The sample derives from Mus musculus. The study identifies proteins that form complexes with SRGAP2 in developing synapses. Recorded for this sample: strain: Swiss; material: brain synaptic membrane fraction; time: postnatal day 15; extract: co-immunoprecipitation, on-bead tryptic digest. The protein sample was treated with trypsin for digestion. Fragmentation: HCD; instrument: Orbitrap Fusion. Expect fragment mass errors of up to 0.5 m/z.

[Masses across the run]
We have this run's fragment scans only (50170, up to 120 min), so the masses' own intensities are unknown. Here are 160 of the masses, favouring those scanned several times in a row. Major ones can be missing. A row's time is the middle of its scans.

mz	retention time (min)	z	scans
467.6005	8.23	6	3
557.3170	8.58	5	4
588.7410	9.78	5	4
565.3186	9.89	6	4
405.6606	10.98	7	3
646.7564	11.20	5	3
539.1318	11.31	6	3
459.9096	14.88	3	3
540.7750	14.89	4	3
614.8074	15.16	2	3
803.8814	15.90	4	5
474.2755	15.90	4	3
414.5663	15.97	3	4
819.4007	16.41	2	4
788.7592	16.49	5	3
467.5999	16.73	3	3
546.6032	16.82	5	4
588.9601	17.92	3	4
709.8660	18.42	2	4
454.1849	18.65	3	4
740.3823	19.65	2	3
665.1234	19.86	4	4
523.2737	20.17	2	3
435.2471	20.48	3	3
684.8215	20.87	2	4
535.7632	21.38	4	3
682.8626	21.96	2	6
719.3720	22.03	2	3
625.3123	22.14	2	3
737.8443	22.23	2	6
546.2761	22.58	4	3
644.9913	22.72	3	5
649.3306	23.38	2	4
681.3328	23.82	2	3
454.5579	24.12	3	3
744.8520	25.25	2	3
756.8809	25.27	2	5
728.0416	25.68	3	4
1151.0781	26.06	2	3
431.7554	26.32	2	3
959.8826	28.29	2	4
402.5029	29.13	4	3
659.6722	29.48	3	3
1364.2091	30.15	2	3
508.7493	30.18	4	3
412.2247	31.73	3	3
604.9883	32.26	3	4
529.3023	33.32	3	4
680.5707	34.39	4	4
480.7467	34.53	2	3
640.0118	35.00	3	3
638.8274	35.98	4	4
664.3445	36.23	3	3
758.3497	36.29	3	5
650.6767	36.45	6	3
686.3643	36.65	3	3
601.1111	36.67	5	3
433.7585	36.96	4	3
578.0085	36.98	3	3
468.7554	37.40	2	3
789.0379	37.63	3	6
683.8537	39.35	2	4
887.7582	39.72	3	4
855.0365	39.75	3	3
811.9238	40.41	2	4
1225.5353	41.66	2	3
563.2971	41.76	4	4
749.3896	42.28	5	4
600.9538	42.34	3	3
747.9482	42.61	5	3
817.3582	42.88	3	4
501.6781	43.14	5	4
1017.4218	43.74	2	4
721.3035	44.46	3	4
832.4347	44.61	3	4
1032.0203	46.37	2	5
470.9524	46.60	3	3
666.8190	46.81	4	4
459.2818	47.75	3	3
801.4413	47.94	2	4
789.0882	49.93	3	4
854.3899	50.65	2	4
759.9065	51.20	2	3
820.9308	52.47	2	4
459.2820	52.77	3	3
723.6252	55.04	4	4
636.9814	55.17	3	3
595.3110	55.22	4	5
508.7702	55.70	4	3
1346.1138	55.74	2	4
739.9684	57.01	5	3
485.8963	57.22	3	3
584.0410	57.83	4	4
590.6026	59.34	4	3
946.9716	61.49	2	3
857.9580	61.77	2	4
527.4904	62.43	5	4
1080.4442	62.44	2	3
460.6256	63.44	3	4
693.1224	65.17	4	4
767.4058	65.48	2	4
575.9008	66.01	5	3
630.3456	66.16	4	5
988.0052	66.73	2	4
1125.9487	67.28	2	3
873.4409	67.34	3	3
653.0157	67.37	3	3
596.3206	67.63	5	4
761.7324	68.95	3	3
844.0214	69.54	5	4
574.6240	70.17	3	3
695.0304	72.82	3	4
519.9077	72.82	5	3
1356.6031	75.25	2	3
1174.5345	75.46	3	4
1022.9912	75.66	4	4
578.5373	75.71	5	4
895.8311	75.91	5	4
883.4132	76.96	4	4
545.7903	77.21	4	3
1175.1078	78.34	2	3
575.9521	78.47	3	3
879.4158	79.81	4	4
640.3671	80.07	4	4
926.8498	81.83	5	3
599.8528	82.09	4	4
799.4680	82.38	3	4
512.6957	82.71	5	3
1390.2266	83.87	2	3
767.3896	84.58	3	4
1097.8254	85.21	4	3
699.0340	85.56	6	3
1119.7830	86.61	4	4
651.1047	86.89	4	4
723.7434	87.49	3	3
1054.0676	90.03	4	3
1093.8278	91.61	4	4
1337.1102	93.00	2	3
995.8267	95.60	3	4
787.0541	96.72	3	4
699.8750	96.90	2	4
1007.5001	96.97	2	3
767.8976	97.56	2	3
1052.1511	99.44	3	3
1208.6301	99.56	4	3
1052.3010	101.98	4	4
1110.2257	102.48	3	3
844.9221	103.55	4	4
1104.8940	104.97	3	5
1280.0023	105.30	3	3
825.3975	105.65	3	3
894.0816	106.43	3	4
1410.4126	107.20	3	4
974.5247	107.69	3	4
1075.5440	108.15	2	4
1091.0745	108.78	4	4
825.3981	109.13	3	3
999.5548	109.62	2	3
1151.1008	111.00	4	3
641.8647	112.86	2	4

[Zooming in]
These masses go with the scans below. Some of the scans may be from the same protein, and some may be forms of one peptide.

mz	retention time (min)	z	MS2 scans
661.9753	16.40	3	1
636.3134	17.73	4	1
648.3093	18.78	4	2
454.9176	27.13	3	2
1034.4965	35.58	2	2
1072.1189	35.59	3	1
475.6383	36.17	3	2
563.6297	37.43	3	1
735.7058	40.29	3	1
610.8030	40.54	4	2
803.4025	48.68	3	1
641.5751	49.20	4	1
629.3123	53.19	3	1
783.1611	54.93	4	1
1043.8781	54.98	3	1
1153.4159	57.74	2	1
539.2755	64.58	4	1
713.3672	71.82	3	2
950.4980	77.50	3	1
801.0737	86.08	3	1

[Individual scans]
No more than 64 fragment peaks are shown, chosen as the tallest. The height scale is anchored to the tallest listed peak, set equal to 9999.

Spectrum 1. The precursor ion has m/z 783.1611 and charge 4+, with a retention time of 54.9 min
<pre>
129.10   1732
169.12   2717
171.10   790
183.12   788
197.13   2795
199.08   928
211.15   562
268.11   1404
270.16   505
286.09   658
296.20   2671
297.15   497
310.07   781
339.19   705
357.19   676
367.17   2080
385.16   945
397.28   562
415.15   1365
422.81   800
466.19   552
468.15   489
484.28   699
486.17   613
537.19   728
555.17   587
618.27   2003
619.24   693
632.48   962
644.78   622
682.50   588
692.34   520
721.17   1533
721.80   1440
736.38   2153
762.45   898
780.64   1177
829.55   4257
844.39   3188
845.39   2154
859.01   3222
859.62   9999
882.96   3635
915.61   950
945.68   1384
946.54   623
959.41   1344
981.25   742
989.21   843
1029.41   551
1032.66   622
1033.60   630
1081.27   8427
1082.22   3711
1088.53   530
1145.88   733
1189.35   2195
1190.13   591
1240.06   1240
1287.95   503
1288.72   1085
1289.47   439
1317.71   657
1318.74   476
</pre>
Marked peaks: 618.27 = y5, 844.39 = y7 +PE, 422.81 = y7++, 959.41 = y8 +D, 945.68 = y16++, 989.21 = y17++ +S, 1032.66 = y18++ +S, 1081.27 = y19++ +P, 1145.88 = y20++ +E, 1189.35 = y21++ +S, 1240.06 = y22++ +T, 859.01 = y23+++ +P, 882.96 = y24+++ +A, 385.16 = b4, 484.28 = b5 +V, 555.17 = b6 +A, 171.10 = b2-H2O, 268.11 = b3-H2O, 367.17 = b4-H2O, 466.19 = b5-H2O, 537.19 = b6-H2O, 357.19 = a4, 721.17 = y19+++ or y12++, 619.24 = y5 M+1, 845.39 = y7 M+1
Rank 1: TSPVVAPTSEPSSPLHTQLLKDPEPAFQR
Reliability: 0.99

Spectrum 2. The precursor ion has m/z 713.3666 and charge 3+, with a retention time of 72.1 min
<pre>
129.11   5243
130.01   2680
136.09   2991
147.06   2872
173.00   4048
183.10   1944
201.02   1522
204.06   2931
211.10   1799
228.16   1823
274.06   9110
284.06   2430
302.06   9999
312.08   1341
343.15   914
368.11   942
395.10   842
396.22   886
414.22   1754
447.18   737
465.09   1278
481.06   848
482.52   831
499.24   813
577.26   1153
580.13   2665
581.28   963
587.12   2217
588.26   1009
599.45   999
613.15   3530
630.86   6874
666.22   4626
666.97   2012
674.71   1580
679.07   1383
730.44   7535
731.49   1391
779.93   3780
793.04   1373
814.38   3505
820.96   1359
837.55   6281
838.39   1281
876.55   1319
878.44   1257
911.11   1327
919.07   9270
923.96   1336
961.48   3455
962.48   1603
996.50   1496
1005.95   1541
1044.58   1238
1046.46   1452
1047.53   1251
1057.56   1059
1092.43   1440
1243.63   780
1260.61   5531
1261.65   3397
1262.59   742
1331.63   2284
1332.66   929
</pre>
Marked peaks: 147.06 = y1 +K, 204.06 = y2 +G, 814.38 = y7, 961.48 = y8 +F, 1092.43 = y9 +M, 1260.61 = y11 +PA, 630.86 = y11++, 1331.63 = y12 +A, 666.22 = y12++, 730.44 = y13++ +K, 779.93 = y14++ +V, 837.55 = y15++ +D, 919.07 = y16++ +Y, 613.15 = y16+++, 302.06 = b2 +DW, 465.09 = b3 +Y, 580.13 = b4 +D, 679.07 = b5 +V, 878.44 = b7 +KA, 1046.46 = b9 +PA, 996.50 = b17++, 129.11 = y1-H2O, 414.22 = y4-NH3, 1243.63 = y11-NH3, 284.06 = b2-H2O, 447.18 = b3-H2O, 274.06 = a2, 136.09 = imm Y, 581.28 = b4 M+1, 962.48 = y8 M+1, 1261.65 = y11 M+1, 1332.66 = y12 M+1
Rank 1: DWYDVKAPAMFNIRNIGK
Reliability: 0.99

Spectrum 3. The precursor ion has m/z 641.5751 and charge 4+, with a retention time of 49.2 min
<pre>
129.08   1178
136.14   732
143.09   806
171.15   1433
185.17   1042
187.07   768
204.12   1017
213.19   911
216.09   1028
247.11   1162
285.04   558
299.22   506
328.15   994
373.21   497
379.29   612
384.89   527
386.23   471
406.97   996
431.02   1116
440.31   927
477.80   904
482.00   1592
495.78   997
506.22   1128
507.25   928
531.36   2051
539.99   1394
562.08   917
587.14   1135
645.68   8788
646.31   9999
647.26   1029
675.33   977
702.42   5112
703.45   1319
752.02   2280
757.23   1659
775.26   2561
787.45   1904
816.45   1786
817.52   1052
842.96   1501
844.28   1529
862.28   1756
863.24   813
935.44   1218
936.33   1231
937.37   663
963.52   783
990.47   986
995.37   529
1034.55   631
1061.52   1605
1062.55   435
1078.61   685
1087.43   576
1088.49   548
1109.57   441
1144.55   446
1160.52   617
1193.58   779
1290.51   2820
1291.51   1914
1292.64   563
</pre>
Marked peaks: 204.12 = y2 +GK, 816.45 = y7, 963.52 = y8 +F, 1078.61 = y9 +D, 539.99 = y9++, 1193.58 = y10 +D, 1290.51 = y11 +P, 646.31 = y11++, 431.02 = y11+++, 702.42 = y12++ +L, 752.02 = y13++ +V, 787.45 = y14++ +A, 373.21 = b3 +SER, 587.14 = b5 +DV, 775.26 = b7 +ST, 862.28 = b8 +S, 990.47 = b9 +Q, 531.36 = b10++ +A, 1160.52 = b11 +V, 129.08 = y1-H2O, 757.23 = b7-H2O, 844.28 = b8-H2O, 1061.52 = b10 or y9-NH3, 136.14 = imm Y, 817.52 = y7 M+1, 863.24 = b8 M+1, 1291.51 = y11 M+1
Rank 1: SERDVSTSQAVLPDDFPRYPVGK
Reliability: 0.99

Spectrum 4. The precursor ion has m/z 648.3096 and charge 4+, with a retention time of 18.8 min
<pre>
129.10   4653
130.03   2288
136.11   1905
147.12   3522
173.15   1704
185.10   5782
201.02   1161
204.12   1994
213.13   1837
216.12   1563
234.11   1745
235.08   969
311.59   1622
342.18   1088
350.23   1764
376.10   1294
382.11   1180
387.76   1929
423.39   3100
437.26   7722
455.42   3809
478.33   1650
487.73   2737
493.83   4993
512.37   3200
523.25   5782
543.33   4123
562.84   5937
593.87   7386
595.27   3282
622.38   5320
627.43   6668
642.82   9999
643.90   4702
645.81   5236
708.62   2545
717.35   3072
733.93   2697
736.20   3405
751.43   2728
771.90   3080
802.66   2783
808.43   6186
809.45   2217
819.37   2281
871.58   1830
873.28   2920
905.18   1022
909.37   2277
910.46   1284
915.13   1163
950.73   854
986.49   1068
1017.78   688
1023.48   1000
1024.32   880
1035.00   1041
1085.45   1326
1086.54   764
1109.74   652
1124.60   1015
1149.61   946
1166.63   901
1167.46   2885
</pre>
Marked peaks: 147.12 = y1 +K, 204.12 = y2 +G, 523.25 = y4 +YR, 622.38 = y5 +V, 751.43 = y6 +E, 808.43 = y7 +G, 909.37 = y8 +T, 455.42 = y8++, 1023.48 = y9 +N, 512.37 = y9++, 1124.60 = y10 +T, 562.84 = y10++, 627.43 = y11++ +E, 213.13 = b2 +VL, 350.23 = b3 +H, 736.20 = b7, 873.28 = b8 +H, 437.26 = b8++, 986.49 = b9 +I, 493.83 = b9++, 1085.45 = b10 +V, 543.33 = b10++, 593.87 = b11++ +T, 733.93 = b13++ +C[Trioxidation]E, 595.27 = b16+++ +TNT, 129.10 = y1-H2O, 342.18 = y3-H2O, 185.10 = a2, 136.11 = imm Y, 809.45 = y7 M+1, 910.46 = y8 M+1, 1086.54 = b10 M+1
Rank 1: VLHEAEGHIVTC[Trioxidation]ETNTGEVYRGK
Reliability: 0.90

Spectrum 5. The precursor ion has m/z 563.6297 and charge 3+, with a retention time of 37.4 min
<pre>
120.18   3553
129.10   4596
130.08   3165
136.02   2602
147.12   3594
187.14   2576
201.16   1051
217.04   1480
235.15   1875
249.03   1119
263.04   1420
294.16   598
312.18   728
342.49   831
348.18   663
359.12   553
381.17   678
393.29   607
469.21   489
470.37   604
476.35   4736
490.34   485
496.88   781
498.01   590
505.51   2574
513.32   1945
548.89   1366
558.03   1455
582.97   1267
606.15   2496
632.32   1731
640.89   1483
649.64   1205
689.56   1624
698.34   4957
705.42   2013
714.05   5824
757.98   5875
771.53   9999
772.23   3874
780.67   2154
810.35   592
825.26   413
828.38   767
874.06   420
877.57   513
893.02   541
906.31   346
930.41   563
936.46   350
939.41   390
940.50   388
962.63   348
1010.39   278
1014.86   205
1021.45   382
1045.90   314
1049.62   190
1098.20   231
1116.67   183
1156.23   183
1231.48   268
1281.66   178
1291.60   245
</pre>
Marked peaks: 147.12 = y1 +K, 294.16 = y2 +F, 381.17 = y3 +S, 476.35 = y8++, 582.97 = y10++ +GR, 632.32 = y11++ +V, 714.05 = y12++ +Y, 771.53 = y13++ +D, 263.04 = b2 +FD, 698.34 = b12++, 772.23 = b13++ +F, 129.10 = y1-H2O, 1291.60 = b11-NH3, 689.56 = b12-H2O++, 235.15 = a2, 558.03 = p-H2O+++, 120.18 = imm F, 136.02 = imm Y
Rank 1: FDYVGRTARELSFK
Reliability: 0.99

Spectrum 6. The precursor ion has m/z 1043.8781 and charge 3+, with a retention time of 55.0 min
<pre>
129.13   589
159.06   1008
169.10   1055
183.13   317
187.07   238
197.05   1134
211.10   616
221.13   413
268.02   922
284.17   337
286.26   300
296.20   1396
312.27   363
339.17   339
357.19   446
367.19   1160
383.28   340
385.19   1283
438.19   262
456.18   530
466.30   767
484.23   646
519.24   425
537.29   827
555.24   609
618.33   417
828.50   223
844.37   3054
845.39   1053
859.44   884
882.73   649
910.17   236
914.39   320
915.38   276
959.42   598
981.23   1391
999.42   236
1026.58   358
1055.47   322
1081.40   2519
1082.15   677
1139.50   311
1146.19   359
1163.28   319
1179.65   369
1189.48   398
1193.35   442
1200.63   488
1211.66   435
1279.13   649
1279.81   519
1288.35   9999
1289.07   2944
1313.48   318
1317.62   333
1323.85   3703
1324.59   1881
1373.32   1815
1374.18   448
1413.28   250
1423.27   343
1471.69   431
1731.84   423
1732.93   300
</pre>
The same neutral mass as scan 1, at another charge and at about the same time. Recurring here: that scan's b4, b5, b6, y5, y7, y8, y19++ and y23+++.
Marked peaks: 618.33 = y5, 844.37 = y7 +PE, 959.42 = y8 +D, 1200.63 = y10 +LK, 1313.48 = y11 +L, 1081.40 = y19++, 1288.35 = y23++, 859.44 = y23+++, 1323.85 = y24++ +A, 1373.32 = y25++ +V, 981.23 = y27+++ +PV, 385.19 = b4, 484.23 = b5 +V, 555.24 = b6 +A, 1279.13 = y23-H2O++, 268.02 = b3-H2O, 367.19 = b4-H2O, 466.30 = b5-H2O, 537.29 = b6-H2O, 357.19 = a4, 845.39 = y7 M+1
Rank 1: TSPVVAPTSEPSSPLHTQLLKDPEPAFQR
Reliability: 0.90

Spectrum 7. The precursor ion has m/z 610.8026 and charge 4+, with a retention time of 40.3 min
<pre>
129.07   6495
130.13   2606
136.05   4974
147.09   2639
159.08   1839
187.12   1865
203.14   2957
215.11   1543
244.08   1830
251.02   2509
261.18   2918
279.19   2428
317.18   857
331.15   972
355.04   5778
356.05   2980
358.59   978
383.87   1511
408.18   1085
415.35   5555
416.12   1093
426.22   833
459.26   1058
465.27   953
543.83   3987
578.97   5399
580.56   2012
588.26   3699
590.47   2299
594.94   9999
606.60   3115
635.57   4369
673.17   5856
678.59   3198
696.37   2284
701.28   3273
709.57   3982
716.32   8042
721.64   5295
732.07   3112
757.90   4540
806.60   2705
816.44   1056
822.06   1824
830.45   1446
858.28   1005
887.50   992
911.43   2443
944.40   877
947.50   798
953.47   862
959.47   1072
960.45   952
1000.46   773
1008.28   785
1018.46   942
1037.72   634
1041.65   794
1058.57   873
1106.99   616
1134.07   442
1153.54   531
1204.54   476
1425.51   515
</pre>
Marked peaks: 147.09 = y1 +K, 261.18 = y2 +N, 459.26 = y4 +VV, 588.26 = y5 +E, 716.32 = y6 +K, 358.59 = y6++, 415.35 = y7++ +L, 944.40 = y8 +D, 1058.57 = y9 +N, 580.56 = y10++ +T, 678.59 = y17+++, 721.64 = y18+++ +E, 279.19 = b2 +MM[Oxidation], 408.18 = b3 +E, 1153.54 = b9, 806.60 = b13++, 129.07 = y1-H2O, 244.08 = y2-NH3, 1008.28 = y17-H2O++, 251.02 = a2, 606.60 = p-H2O++++
Rank 1: MM[Oxidation]EIM[Oxidation]TREVQTNDLKEVVNK
Reliability: 0.90
Also possible: M[Oxidation]MEIM[Oxidation]TREVQTNDLKEVVNK (0.05)

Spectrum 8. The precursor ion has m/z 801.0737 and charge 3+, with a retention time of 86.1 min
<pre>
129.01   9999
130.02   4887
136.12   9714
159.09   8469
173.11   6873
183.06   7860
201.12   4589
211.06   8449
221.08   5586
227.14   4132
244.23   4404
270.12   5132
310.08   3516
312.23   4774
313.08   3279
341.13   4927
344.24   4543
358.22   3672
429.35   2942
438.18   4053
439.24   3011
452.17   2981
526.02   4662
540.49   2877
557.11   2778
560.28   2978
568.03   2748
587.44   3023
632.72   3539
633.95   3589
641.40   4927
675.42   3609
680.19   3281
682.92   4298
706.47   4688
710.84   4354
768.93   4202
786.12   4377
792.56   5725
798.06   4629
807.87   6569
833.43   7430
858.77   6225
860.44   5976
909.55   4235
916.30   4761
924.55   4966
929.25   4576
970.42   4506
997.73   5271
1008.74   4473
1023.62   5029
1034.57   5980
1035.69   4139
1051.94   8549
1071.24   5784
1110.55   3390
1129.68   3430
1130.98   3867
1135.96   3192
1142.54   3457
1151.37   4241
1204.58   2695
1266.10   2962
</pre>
Marked peaks: nothing assigned
Rank 1: unknown

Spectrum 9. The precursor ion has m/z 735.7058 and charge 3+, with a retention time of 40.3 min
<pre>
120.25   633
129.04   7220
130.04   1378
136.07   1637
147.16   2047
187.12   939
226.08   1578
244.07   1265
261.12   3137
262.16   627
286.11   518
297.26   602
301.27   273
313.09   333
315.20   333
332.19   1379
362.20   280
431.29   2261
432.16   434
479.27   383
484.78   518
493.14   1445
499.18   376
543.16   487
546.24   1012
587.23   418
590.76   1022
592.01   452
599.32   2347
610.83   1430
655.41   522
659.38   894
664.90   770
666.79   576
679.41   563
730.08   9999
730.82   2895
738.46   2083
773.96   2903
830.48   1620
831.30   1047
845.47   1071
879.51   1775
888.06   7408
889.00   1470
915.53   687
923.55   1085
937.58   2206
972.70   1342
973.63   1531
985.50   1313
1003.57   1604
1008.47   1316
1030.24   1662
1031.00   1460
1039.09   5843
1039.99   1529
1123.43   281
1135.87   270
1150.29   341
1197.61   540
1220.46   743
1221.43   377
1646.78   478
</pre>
Marked peaks: 147.16 = y1 +K, 244.07 = y4++ +LQV, 1220.46 = y11, 610.83 = y11++, 659.38 = y12++ +P, 888.06 = b7, 985.50 = b8 +P, 493.14 = b8++, 1030.24 = b18++, 129.04 = y1-H2O, 845.47 = y8-H2O, 973.63 = y9-H2O, 1197.61 = b10-NH3, 730.08 = p-H2O+++, 889.00 = b7 M+1, 1221.43 = y11 M+1
Rank 1: WDVEKETPTQKSSSDLQVK
Reliability: 0.90

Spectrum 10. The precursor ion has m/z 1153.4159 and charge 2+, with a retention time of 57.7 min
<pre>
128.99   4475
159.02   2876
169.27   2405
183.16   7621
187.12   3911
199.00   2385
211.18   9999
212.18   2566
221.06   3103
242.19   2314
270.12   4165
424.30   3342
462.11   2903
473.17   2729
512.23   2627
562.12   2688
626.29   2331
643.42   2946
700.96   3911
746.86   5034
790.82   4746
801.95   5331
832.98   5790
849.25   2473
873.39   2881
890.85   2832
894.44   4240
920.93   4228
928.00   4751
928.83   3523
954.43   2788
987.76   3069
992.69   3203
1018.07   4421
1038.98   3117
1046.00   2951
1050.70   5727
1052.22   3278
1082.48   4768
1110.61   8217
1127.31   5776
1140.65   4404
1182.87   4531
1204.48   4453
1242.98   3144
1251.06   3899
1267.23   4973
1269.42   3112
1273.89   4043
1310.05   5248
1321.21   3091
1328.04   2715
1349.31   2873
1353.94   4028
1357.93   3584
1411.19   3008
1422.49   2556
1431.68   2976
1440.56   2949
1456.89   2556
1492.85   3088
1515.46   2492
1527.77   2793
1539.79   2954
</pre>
Marked peaks: nothing assigned
Rank 1: unidentified

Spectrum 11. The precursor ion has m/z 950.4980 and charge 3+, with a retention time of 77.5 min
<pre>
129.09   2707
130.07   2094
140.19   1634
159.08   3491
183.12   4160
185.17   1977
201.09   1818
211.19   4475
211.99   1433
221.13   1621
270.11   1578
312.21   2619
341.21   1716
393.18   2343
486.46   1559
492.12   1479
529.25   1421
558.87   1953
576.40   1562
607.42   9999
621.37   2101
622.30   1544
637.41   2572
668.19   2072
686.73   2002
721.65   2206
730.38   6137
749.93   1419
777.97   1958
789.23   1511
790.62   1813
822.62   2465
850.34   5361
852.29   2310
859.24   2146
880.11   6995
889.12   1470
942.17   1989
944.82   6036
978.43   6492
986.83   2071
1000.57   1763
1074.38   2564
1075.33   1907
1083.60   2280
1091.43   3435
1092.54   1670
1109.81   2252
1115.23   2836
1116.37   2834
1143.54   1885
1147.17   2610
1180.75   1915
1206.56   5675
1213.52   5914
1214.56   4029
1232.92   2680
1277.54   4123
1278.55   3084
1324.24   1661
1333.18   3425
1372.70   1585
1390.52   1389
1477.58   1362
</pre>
Marked peaks: 393.18 = y3 +AFR, 492.12 = y4 +V, 621.37 = y5 +E, 850.34 = y7 +ND, 978.43 = y8 +Q, 1091.43 = y9 +L, 1206.56 = y10 +D, 1277.54 = y11 +A, 1390.52 = y12 +L, 1477.58 = y13 +S, 789.23 = y14++ +V, 1147.17 = y20++, 1333.18 = y24++, 889.12 = y24+++, 185.17 = b2 +IA, 637.41 = b12++, 1372.70 = b13 +V, 730.38 = b14++ +S, 822.62 = b16++ +LA, 880.11 = b17++ +D, 1000.57 = b19++ +LQ, 1115.23 = b21++ +ND, 1324.24 = y24-H2O++, 777.97 = b15-H2O++, 529.25 = a6, 944.82 = p-H2O+++, 1092.54 = y9 M+1, 1278.55 = y11 M+1
Rank 1: IASDGLKGRVFEVSLADLQNDEVAFR
Reliability: 0.99

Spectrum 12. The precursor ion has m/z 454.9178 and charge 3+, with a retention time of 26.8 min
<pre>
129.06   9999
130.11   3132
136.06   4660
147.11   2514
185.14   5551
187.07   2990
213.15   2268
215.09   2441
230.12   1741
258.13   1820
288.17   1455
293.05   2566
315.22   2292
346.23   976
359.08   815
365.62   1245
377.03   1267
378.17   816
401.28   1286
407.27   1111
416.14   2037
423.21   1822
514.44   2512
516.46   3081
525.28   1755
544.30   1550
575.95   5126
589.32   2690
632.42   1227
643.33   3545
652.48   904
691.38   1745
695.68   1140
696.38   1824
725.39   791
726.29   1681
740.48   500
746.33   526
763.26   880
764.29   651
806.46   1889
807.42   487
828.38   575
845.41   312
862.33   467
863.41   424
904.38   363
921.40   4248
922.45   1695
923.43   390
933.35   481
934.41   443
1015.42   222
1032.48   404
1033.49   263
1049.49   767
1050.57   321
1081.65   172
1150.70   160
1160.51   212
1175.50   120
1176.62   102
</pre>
Marked peaks: 288.17 = y2 +IR, 544.30 = y4 +QK, 691.38 = y5 +F, 346.23 = y5++, 806.46 = y6 +D, 921.40 = y7 +D, 1049.49 = y8 +Q, 525.28 = y8++, 575.95 = y9++ +T, 632.42 = y10++ +L, 213.15 = b2 +VL, 904.38 = y7-NH3, 1032.48 = y8-NH3, 516.46 = y8-H2O++, 401.28 = b7-H2O++, 185.14 = a2, 416.14 = y3 or y10-H2O+++, 807.42 = y6 M+1, 922.45 = y7 M+1, 1033.49 = y8-NH3 M+1, 1050.57 = y8 M+1
Rank 1: VLTQDDFQKIR
Reliability: 0.99

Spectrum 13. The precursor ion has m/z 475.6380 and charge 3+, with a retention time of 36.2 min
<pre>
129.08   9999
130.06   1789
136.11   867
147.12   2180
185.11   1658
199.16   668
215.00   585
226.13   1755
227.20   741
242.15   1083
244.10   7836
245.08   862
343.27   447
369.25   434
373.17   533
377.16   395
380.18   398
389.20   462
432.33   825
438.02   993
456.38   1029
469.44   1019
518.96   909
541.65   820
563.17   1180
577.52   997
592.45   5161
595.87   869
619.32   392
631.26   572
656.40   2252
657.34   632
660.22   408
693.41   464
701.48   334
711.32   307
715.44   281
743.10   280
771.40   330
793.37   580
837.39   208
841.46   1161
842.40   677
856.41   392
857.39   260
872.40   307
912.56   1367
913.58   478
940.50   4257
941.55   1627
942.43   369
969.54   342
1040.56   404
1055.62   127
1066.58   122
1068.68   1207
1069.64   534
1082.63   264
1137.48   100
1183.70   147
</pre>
Marked peaks: 147.12 = y1 +K, 244.10 = y2 +P, 343.27 = y3 +V, 456.38 = y4 +L, 469.44 = y8++, 518.96 = y9++ +V, 1183.70 = y10 +F, 592.45 = y10++, 656.40 = y11++ +K, 438.02 = y11+++, 242.15 = b2 +LK, 389.20 = b3 +F, 872.40 = b7, 969.54 = b8 +P, 1082.63 = b9 +L, 541.65 = b9++, 129.08 = y1-H2O, 226.13 = y2-H2O
Rank 1: LKFVERVPLVPK
Reliability: 0.99

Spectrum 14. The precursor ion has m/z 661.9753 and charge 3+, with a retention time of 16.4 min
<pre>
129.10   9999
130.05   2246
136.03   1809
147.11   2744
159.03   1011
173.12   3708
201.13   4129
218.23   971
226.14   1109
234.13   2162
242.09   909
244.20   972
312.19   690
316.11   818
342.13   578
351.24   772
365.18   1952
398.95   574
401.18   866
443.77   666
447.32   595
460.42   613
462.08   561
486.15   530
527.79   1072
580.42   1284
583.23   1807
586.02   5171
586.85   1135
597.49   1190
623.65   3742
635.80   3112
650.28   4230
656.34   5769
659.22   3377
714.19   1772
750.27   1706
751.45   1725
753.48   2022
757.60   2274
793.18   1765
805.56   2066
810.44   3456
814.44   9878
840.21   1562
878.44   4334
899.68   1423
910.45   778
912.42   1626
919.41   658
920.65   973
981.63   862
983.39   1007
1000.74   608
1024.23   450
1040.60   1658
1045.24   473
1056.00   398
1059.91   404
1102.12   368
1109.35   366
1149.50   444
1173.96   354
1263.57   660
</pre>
Marked peaks: 147.11 = y1 +K, 234.13 = y2 +S, 365.18 = y3 +M, 527.79 = y9++, 635.80 = y11++ +SE, 757.60 = y13++ +QD, 814.44 = y14++ +N, 878.44 = y15++ +K, 586.02 = y15+++, 623.65 = y16+++ +L, 714.19 = b6, 401.18 = b7++ +S, 810.44 = b14++, 919.41 = b16++ +MS, 129.10 = y1-H2O, 462.08 = y4-H2O, 583.23 = y10-H2O++, 805.56 = y14-H2O++, 912.42 = b8-H2O, 910.45 = b16-H2O++, 201.13 = a2, 656.34 = p-H2O+++
Rank 1: DLKNQDSESMRLSDMSK
Reliability: 0.99

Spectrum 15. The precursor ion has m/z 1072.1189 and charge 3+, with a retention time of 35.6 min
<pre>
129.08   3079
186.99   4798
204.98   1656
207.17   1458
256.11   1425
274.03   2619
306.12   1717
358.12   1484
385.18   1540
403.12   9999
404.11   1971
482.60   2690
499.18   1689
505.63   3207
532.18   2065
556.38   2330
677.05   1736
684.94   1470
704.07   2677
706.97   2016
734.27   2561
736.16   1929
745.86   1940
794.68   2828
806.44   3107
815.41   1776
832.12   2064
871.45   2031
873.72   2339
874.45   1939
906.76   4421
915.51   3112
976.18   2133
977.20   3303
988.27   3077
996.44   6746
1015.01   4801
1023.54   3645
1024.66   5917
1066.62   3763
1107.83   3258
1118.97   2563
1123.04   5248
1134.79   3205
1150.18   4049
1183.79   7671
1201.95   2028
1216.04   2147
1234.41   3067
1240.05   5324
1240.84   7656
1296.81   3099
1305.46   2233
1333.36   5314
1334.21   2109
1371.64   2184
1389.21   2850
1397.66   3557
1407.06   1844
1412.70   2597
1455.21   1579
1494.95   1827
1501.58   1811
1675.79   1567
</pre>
Marked peaks: 306.12 = y3 +SAE, 403.12 = y4 +P, 532.18 = y5 +Q[Deamidated], 1118.97 = y20++, 1183.79 = y21++ +E, 1240.05 = y22++ +I, 1333.36 = y24++ +GE, 1397.66 = y25++ +E, 736.16 = b7, 1407.06 = b25++, 1455.21 = b26++ +P, 385.18 = y4-H2O, 1371.64 = y12-H2O, 274.03 = b3-H2O, 207.17 = a2, 1023.54 = b28+++ or y28+++, 404.11 = y4 M+1
Rank 1: FSGEEGEIEDDESGTENREEKDSLQ[Deamidated]PSAE
Reliability: 0.55
Also possible: FSGEEGEIEDDESGTEN[Deamidated]REEKDSLQPSAE (0.30)

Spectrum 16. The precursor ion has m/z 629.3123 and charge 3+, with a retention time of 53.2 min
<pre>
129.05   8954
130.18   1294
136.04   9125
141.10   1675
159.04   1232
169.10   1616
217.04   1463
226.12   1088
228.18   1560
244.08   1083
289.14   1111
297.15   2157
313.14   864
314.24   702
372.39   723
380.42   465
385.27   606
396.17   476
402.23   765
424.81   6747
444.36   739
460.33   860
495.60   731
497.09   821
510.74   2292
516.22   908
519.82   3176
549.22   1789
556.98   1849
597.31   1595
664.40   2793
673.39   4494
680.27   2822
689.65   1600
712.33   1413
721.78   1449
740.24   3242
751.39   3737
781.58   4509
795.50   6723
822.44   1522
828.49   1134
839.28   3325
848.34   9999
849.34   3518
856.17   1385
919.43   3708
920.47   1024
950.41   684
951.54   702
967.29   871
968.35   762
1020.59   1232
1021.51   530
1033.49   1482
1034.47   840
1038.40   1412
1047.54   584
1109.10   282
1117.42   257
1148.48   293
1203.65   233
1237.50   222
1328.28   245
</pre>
Marked peaks: 402.23 = y3 +NIR, 549.22 = y4 +F, 680.27 = y5 +M, 751.39 = y6 +A, 848.34 = y7 +P, 424.81 = y7++, 919.43 = y8 +A, 460.33 = y8++, 1047.54 = y9 +K, 244.08 = b2 +KD, 313.14 = b4++ +W[Dioxidation]Y, 740.24 = b5 +D, 839.28 = b6 +V, 967.29 = b7 +K, 1038.40 = b8 +A, 519.82 = b8++, 495.60 = b12+++, 856.17 = b14++ +NI, 385.27 = y3-NH3, 226.12 = b2-H2O, 950.41 = b7-NH3, 510.74 = b8-H2O++, 1117.42 = b9-H2O, 136.04 = imm Y, 849.34 = y7 M+1, 920.47 = y8 M+1
Rank 1: KDW[Dioxidation]YDVKAPAMFNIR
Reliability: 0.90

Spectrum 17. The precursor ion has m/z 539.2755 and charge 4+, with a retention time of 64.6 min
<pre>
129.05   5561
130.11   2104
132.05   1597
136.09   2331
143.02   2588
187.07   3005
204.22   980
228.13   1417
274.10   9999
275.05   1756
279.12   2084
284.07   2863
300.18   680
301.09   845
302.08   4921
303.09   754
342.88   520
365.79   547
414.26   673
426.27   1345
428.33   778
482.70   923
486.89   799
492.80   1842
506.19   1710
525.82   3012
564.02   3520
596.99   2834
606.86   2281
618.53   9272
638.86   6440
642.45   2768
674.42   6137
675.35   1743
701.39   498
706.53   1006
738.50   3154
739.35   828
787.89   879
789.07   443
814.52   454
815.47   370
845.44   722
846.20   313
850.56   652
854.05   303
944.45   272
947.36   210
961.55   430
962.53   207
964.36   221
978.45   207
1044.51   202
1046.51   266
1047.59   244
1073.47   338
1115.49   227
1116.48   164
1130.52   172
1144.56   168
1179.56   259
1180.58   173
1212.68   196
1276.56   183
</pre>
Compared with scan 2, the neutral mass is about 15.99 Da heavier. Shared peaks include scan 2's b2, b9, y2, y7 and y8. Shifted by that mass, divided by the ion's charge: scan 2's y11 to 1276.56, y11++ to 638.86, y12++ to 674.42, y13++ to 738.50, y14++ to 787.89.
Marked peaks: 204.22 = y2 +GK, 814.52 = y7, 961.55 = y8 +F, 1179.56 = y10 +AM[Oxidation], 1276.56 = y11 +P, 638.86 = y11++, 426.27 = y11+++, 674.42 = y12++ +A, 738.50 = y13++ +K, 492.80 = y13+++, 787.89 = y14++ +V, 525.82 = y14+++, 845.44 = y15++ +D, 564.02 = y15+++, 618.53 = y16+++ +Y, 302.08 = b2 +DW, 1046.51 = b9, 129.05 = y1-H2O, 187.07 = y2-NH3, 300.18 = y3-NH3, 414.26 = y4-NH3, 944.45 = y8-NH3, 284.07 = b2-H2O, 274.10 = a2, 136.09 = imm Y, 962.53 = y8 M+1, 1180.58 = y10 M+1
Rank 1: DWYDVKAPAM[Oxidation]FNIRNIGK
Reliability: 0.99

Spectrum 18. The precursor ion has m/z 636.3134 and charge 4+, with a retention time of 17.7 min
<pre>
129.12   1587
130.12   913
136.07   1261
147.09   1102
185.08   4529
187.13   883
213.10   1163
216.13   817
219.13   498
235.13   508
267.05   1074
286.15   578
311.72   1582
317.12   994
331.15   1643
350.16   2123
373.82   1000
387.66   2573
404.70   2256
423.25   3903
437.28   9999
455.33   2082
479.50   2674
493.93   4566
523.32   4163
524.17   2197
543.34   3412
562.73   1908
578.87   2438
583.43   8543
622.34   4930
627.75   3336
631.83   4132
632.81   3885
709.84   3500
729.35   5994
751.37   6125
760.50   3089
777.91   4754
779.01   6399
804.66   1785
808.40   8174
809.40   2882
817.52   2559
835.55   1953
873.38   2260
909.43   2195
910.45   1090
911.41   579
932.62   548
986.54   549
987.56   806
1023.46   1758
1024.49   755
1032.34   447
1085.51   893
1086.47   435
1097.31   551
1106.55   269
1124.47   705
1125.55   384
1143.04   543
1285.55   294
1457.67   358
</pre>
Relative to scan 4, the neutral mass is about 47.98 Da lighter. Recurring here: scan 4's y6, y7, y8, y8++, y9, y10, y10++ and y11++. Moved by the same mass, divided by the ion's charge: that scan's b13++ to 709.84, b16+++ to 578.87.
Marked peaks: 147.09 = y1 +K, 523.32 = y4 +YRG, 622.34 = y5 +V, 311.72 = y5++, 751.37 = y6 +E, 808.40 = y7 +G, 404.70 = y7++, 909.43 = y8 +T, 455.33 = y8++, 1023.46 = y9 +N, 1124.47 = y10 +T, 562.73 = y10++, 627.75 = y11++ +E, 1457.67 = y13 +TC, 729.35 = y13++, 779.01 = y14++ +V, 835.55 = y15++ +I, 932.62 = y17++ +GH, 1032.34 = y19++ +AE, 1097.31 = y20++ +E, 213.10 = b2 +VL, 350.16 = b3 +H, 873.38 = b8, 437.28 = b8++, 986.54 = b9 +I, 493.93 = b9++, 1085.51 = b10 +V, 543.34 = b10++, 709.84 = b13++ +TCE, 760.50 = b14++ +T, 817.52 = b15++ +N, 578.87 = b16+++ +T, 129.12 = y1-H2O, 187.13 = y2-NH3, 1106.55 = y10-H2O, 185.08 = a2, 631.83 = p-H2O++++, 136.07 = imm Y, 809.40 = y7 M+1, 910.45 = y8 M+1, 1024.49 = y9 M+1, 1086.47 = b10 M+1, 1125.55 = y10 M+1
Rank 1: VLHEAEGHIVTCETNTGEVYRGK
Reliability: 0.99

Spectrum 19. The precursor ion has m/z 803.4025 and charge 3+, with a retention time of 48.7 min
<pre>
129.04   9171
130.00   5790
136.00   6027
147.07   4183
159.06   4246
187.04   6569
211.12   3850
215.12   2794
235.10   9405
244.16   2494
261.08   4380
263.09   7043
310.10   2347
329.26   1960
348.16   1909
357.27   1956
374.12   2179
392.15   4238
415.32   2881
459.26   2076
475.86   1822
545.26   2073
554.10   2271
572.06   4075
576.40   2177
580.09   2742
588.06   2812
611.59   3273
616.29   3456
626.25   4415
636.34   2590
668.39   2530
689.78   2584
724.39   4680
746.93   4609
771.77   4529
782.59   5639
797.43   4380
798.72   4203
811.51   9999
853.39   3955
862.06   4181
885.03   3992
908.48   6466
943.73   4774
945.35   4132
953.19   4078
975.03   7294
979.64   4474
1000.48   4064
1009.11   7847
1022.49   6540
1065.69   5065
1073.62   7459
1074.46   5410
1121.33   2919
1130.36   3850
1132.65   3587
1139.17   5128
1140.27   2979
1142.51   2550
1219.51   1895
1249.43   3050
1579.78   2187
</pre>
Relative to scan 7, the neutral mass is about 32.00 Da lighter. Recurring here: scan 7's y1, y2, y4, y5, y7++ and y10++. Moved by the same mass: that scan's b9 to 1121.33.
Marked peaks: 147.07 = y1 +K, 261.08 = y2 +N, 459.26 = y4 +VV, 588.06 = y5 +E, 415.32 = y7++ +LK, 580.09 = y10++ +TND, 1009.11 = y17++, 1073.62 = y18++ +E, 1139.17 = y19++ +M, 263.09 = b2 +MM, 392.15 = b3 +E, 636.34 = b5 +IM, 1022.49 = b8 +TRE, 1121.33 = b9 +V, 1249.43 = b10 +Q, 1579.78 = b13 +TND, 129.04 = y1-H2O, 244.16 = y2-NH3, 1142.51 = y10-NH3, 374.12 = b3-H2O, 235.10 = a2, 797.43 = p-H2O+++
Rank 1: MMEIMTREVQTNDLKEVVNK
Reliability: 0.99

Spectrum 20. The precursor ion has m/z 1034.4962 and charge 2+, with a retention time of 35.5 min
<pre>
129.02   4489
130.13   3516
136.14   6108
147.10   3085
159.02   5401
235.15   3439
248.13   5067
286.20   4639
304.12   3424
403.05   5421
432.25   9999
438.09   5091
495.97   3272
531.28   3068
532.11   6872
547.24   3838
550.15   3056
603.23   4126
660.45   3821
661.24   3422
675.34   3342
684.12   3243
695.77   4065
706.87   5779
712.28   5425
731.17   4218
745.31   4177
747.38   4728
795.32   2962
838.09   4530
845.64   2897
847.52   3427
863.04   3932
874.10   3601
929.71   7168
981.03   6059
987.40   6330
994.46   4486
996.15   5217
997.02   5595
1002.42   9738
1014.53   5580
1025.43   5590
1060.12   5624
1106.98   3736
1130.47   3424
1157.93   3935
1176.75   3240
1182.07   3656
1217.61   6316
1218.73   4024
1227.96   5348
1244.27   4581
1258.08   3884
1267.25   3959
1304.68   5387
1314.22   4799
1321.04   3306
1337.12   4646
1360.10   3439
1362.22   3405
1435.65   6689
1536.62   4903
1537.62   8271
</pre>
Marked peaks: 147.10 = y1 +K, 432.25 = y3 +ER, 547.24 = y4 +D, 660.45 = y5 +L, 731.17 = y6 +A, 1002.42 = y9 +SAL, 1130.47 = y10 +Q, 1217.61 = y11 +S, 1304.68 = y12 +S, 1435.65 = y13 +M, 1536.62 = y14 +T, 304.12 = b3 +TSD, 403.05 = b4 +V, 532.11 = b5 +E, 129.02 = y1-H2O, 1025.43 = p-H2O++, 1218.73 = y11 M+1
Rank 1: TSDVETMSSQSALALDERK
Reliability: 0.99

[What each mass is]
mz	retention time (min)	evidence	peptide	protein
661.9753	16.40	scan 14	DLKNQDSESMRLSDMSK	Pcf11
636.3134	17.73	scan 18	VLHEAEGHIVTCETNTGEVYRGK	Snrpd3
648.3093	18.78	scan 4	VLHEAEGHIVTC[Trioxidation]ETNTGEVYRGK	Snrpd3
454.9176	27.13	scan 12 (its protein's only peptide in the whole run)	VLTQDDFQKIR	Sdad1 (rests on one peptide)
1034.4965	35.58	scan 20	TSDVETMSSQSALALDERK	Map1b
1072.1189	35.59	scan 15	FSGEEGEIEDDESGTENREEKDSLQ[Deamidated]PSAE (site uncertain)	Thrap3
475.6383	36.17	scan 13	LKFVERVPLVPK	Mrpl16
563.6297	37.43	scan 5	FDYVGRTARELSFK	Srgap2
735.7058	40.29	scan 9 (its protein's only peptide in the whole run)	WDVEKETPTQKSSSDLQVK	Mysm1 (rests on one peptide)
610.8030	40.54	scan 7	MM[Oxidation]EIM[Oxidation]TREVQTNDLKEVVNK (site uncertain)	Rps3a
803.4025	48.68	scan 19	MMEIMTREVQTNDLKEVVNK	Rps3a
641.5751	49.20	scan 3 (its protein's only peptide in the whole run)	SERDVSTSQAVLPDDFPRYPVGK	Igf2 (rests on one peptide)
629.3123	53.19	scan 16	KDW[Dioxidation]YDVKAPAMFNIR	Rps3a
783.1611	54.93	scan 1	TSPVVAPTSEPSSPLHTQLLKDPEPAFQR	Srgap2
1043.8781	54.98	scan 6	TSPVVAPTSEPSSPLHTQLLKDPEPAFQR	Srgap2
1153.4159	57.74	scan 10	not assigned	-
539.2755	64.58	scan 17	DWYDVKAPAM[Oxidation]FNIRNIGK	Rps3a
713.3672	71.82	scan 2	DWYDVKAPAMFNIRNIGK	Rps3a
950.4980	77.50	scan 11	IASDGLKGRVFEVSLADLQNDEVAFR	Rps3a
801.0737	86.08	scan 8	not assigned	-

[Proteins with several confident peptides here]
- Scans 1, 5 and 6: 2 peptides of SLIT-ROBO Rho GTPase-activating protein 2 (Srgap2, Q91Z67). These scans cover residues 737-750 and 982-1010 of its 1071 residues.
- Scans 2, 7, 11, 16, 17 and 19: 4 peptides of Small ribosomal subunit protein eS1 (Rps3a, P97351). These scans cover residues 28-46, 57-82 and 168-187 of its 264 residues.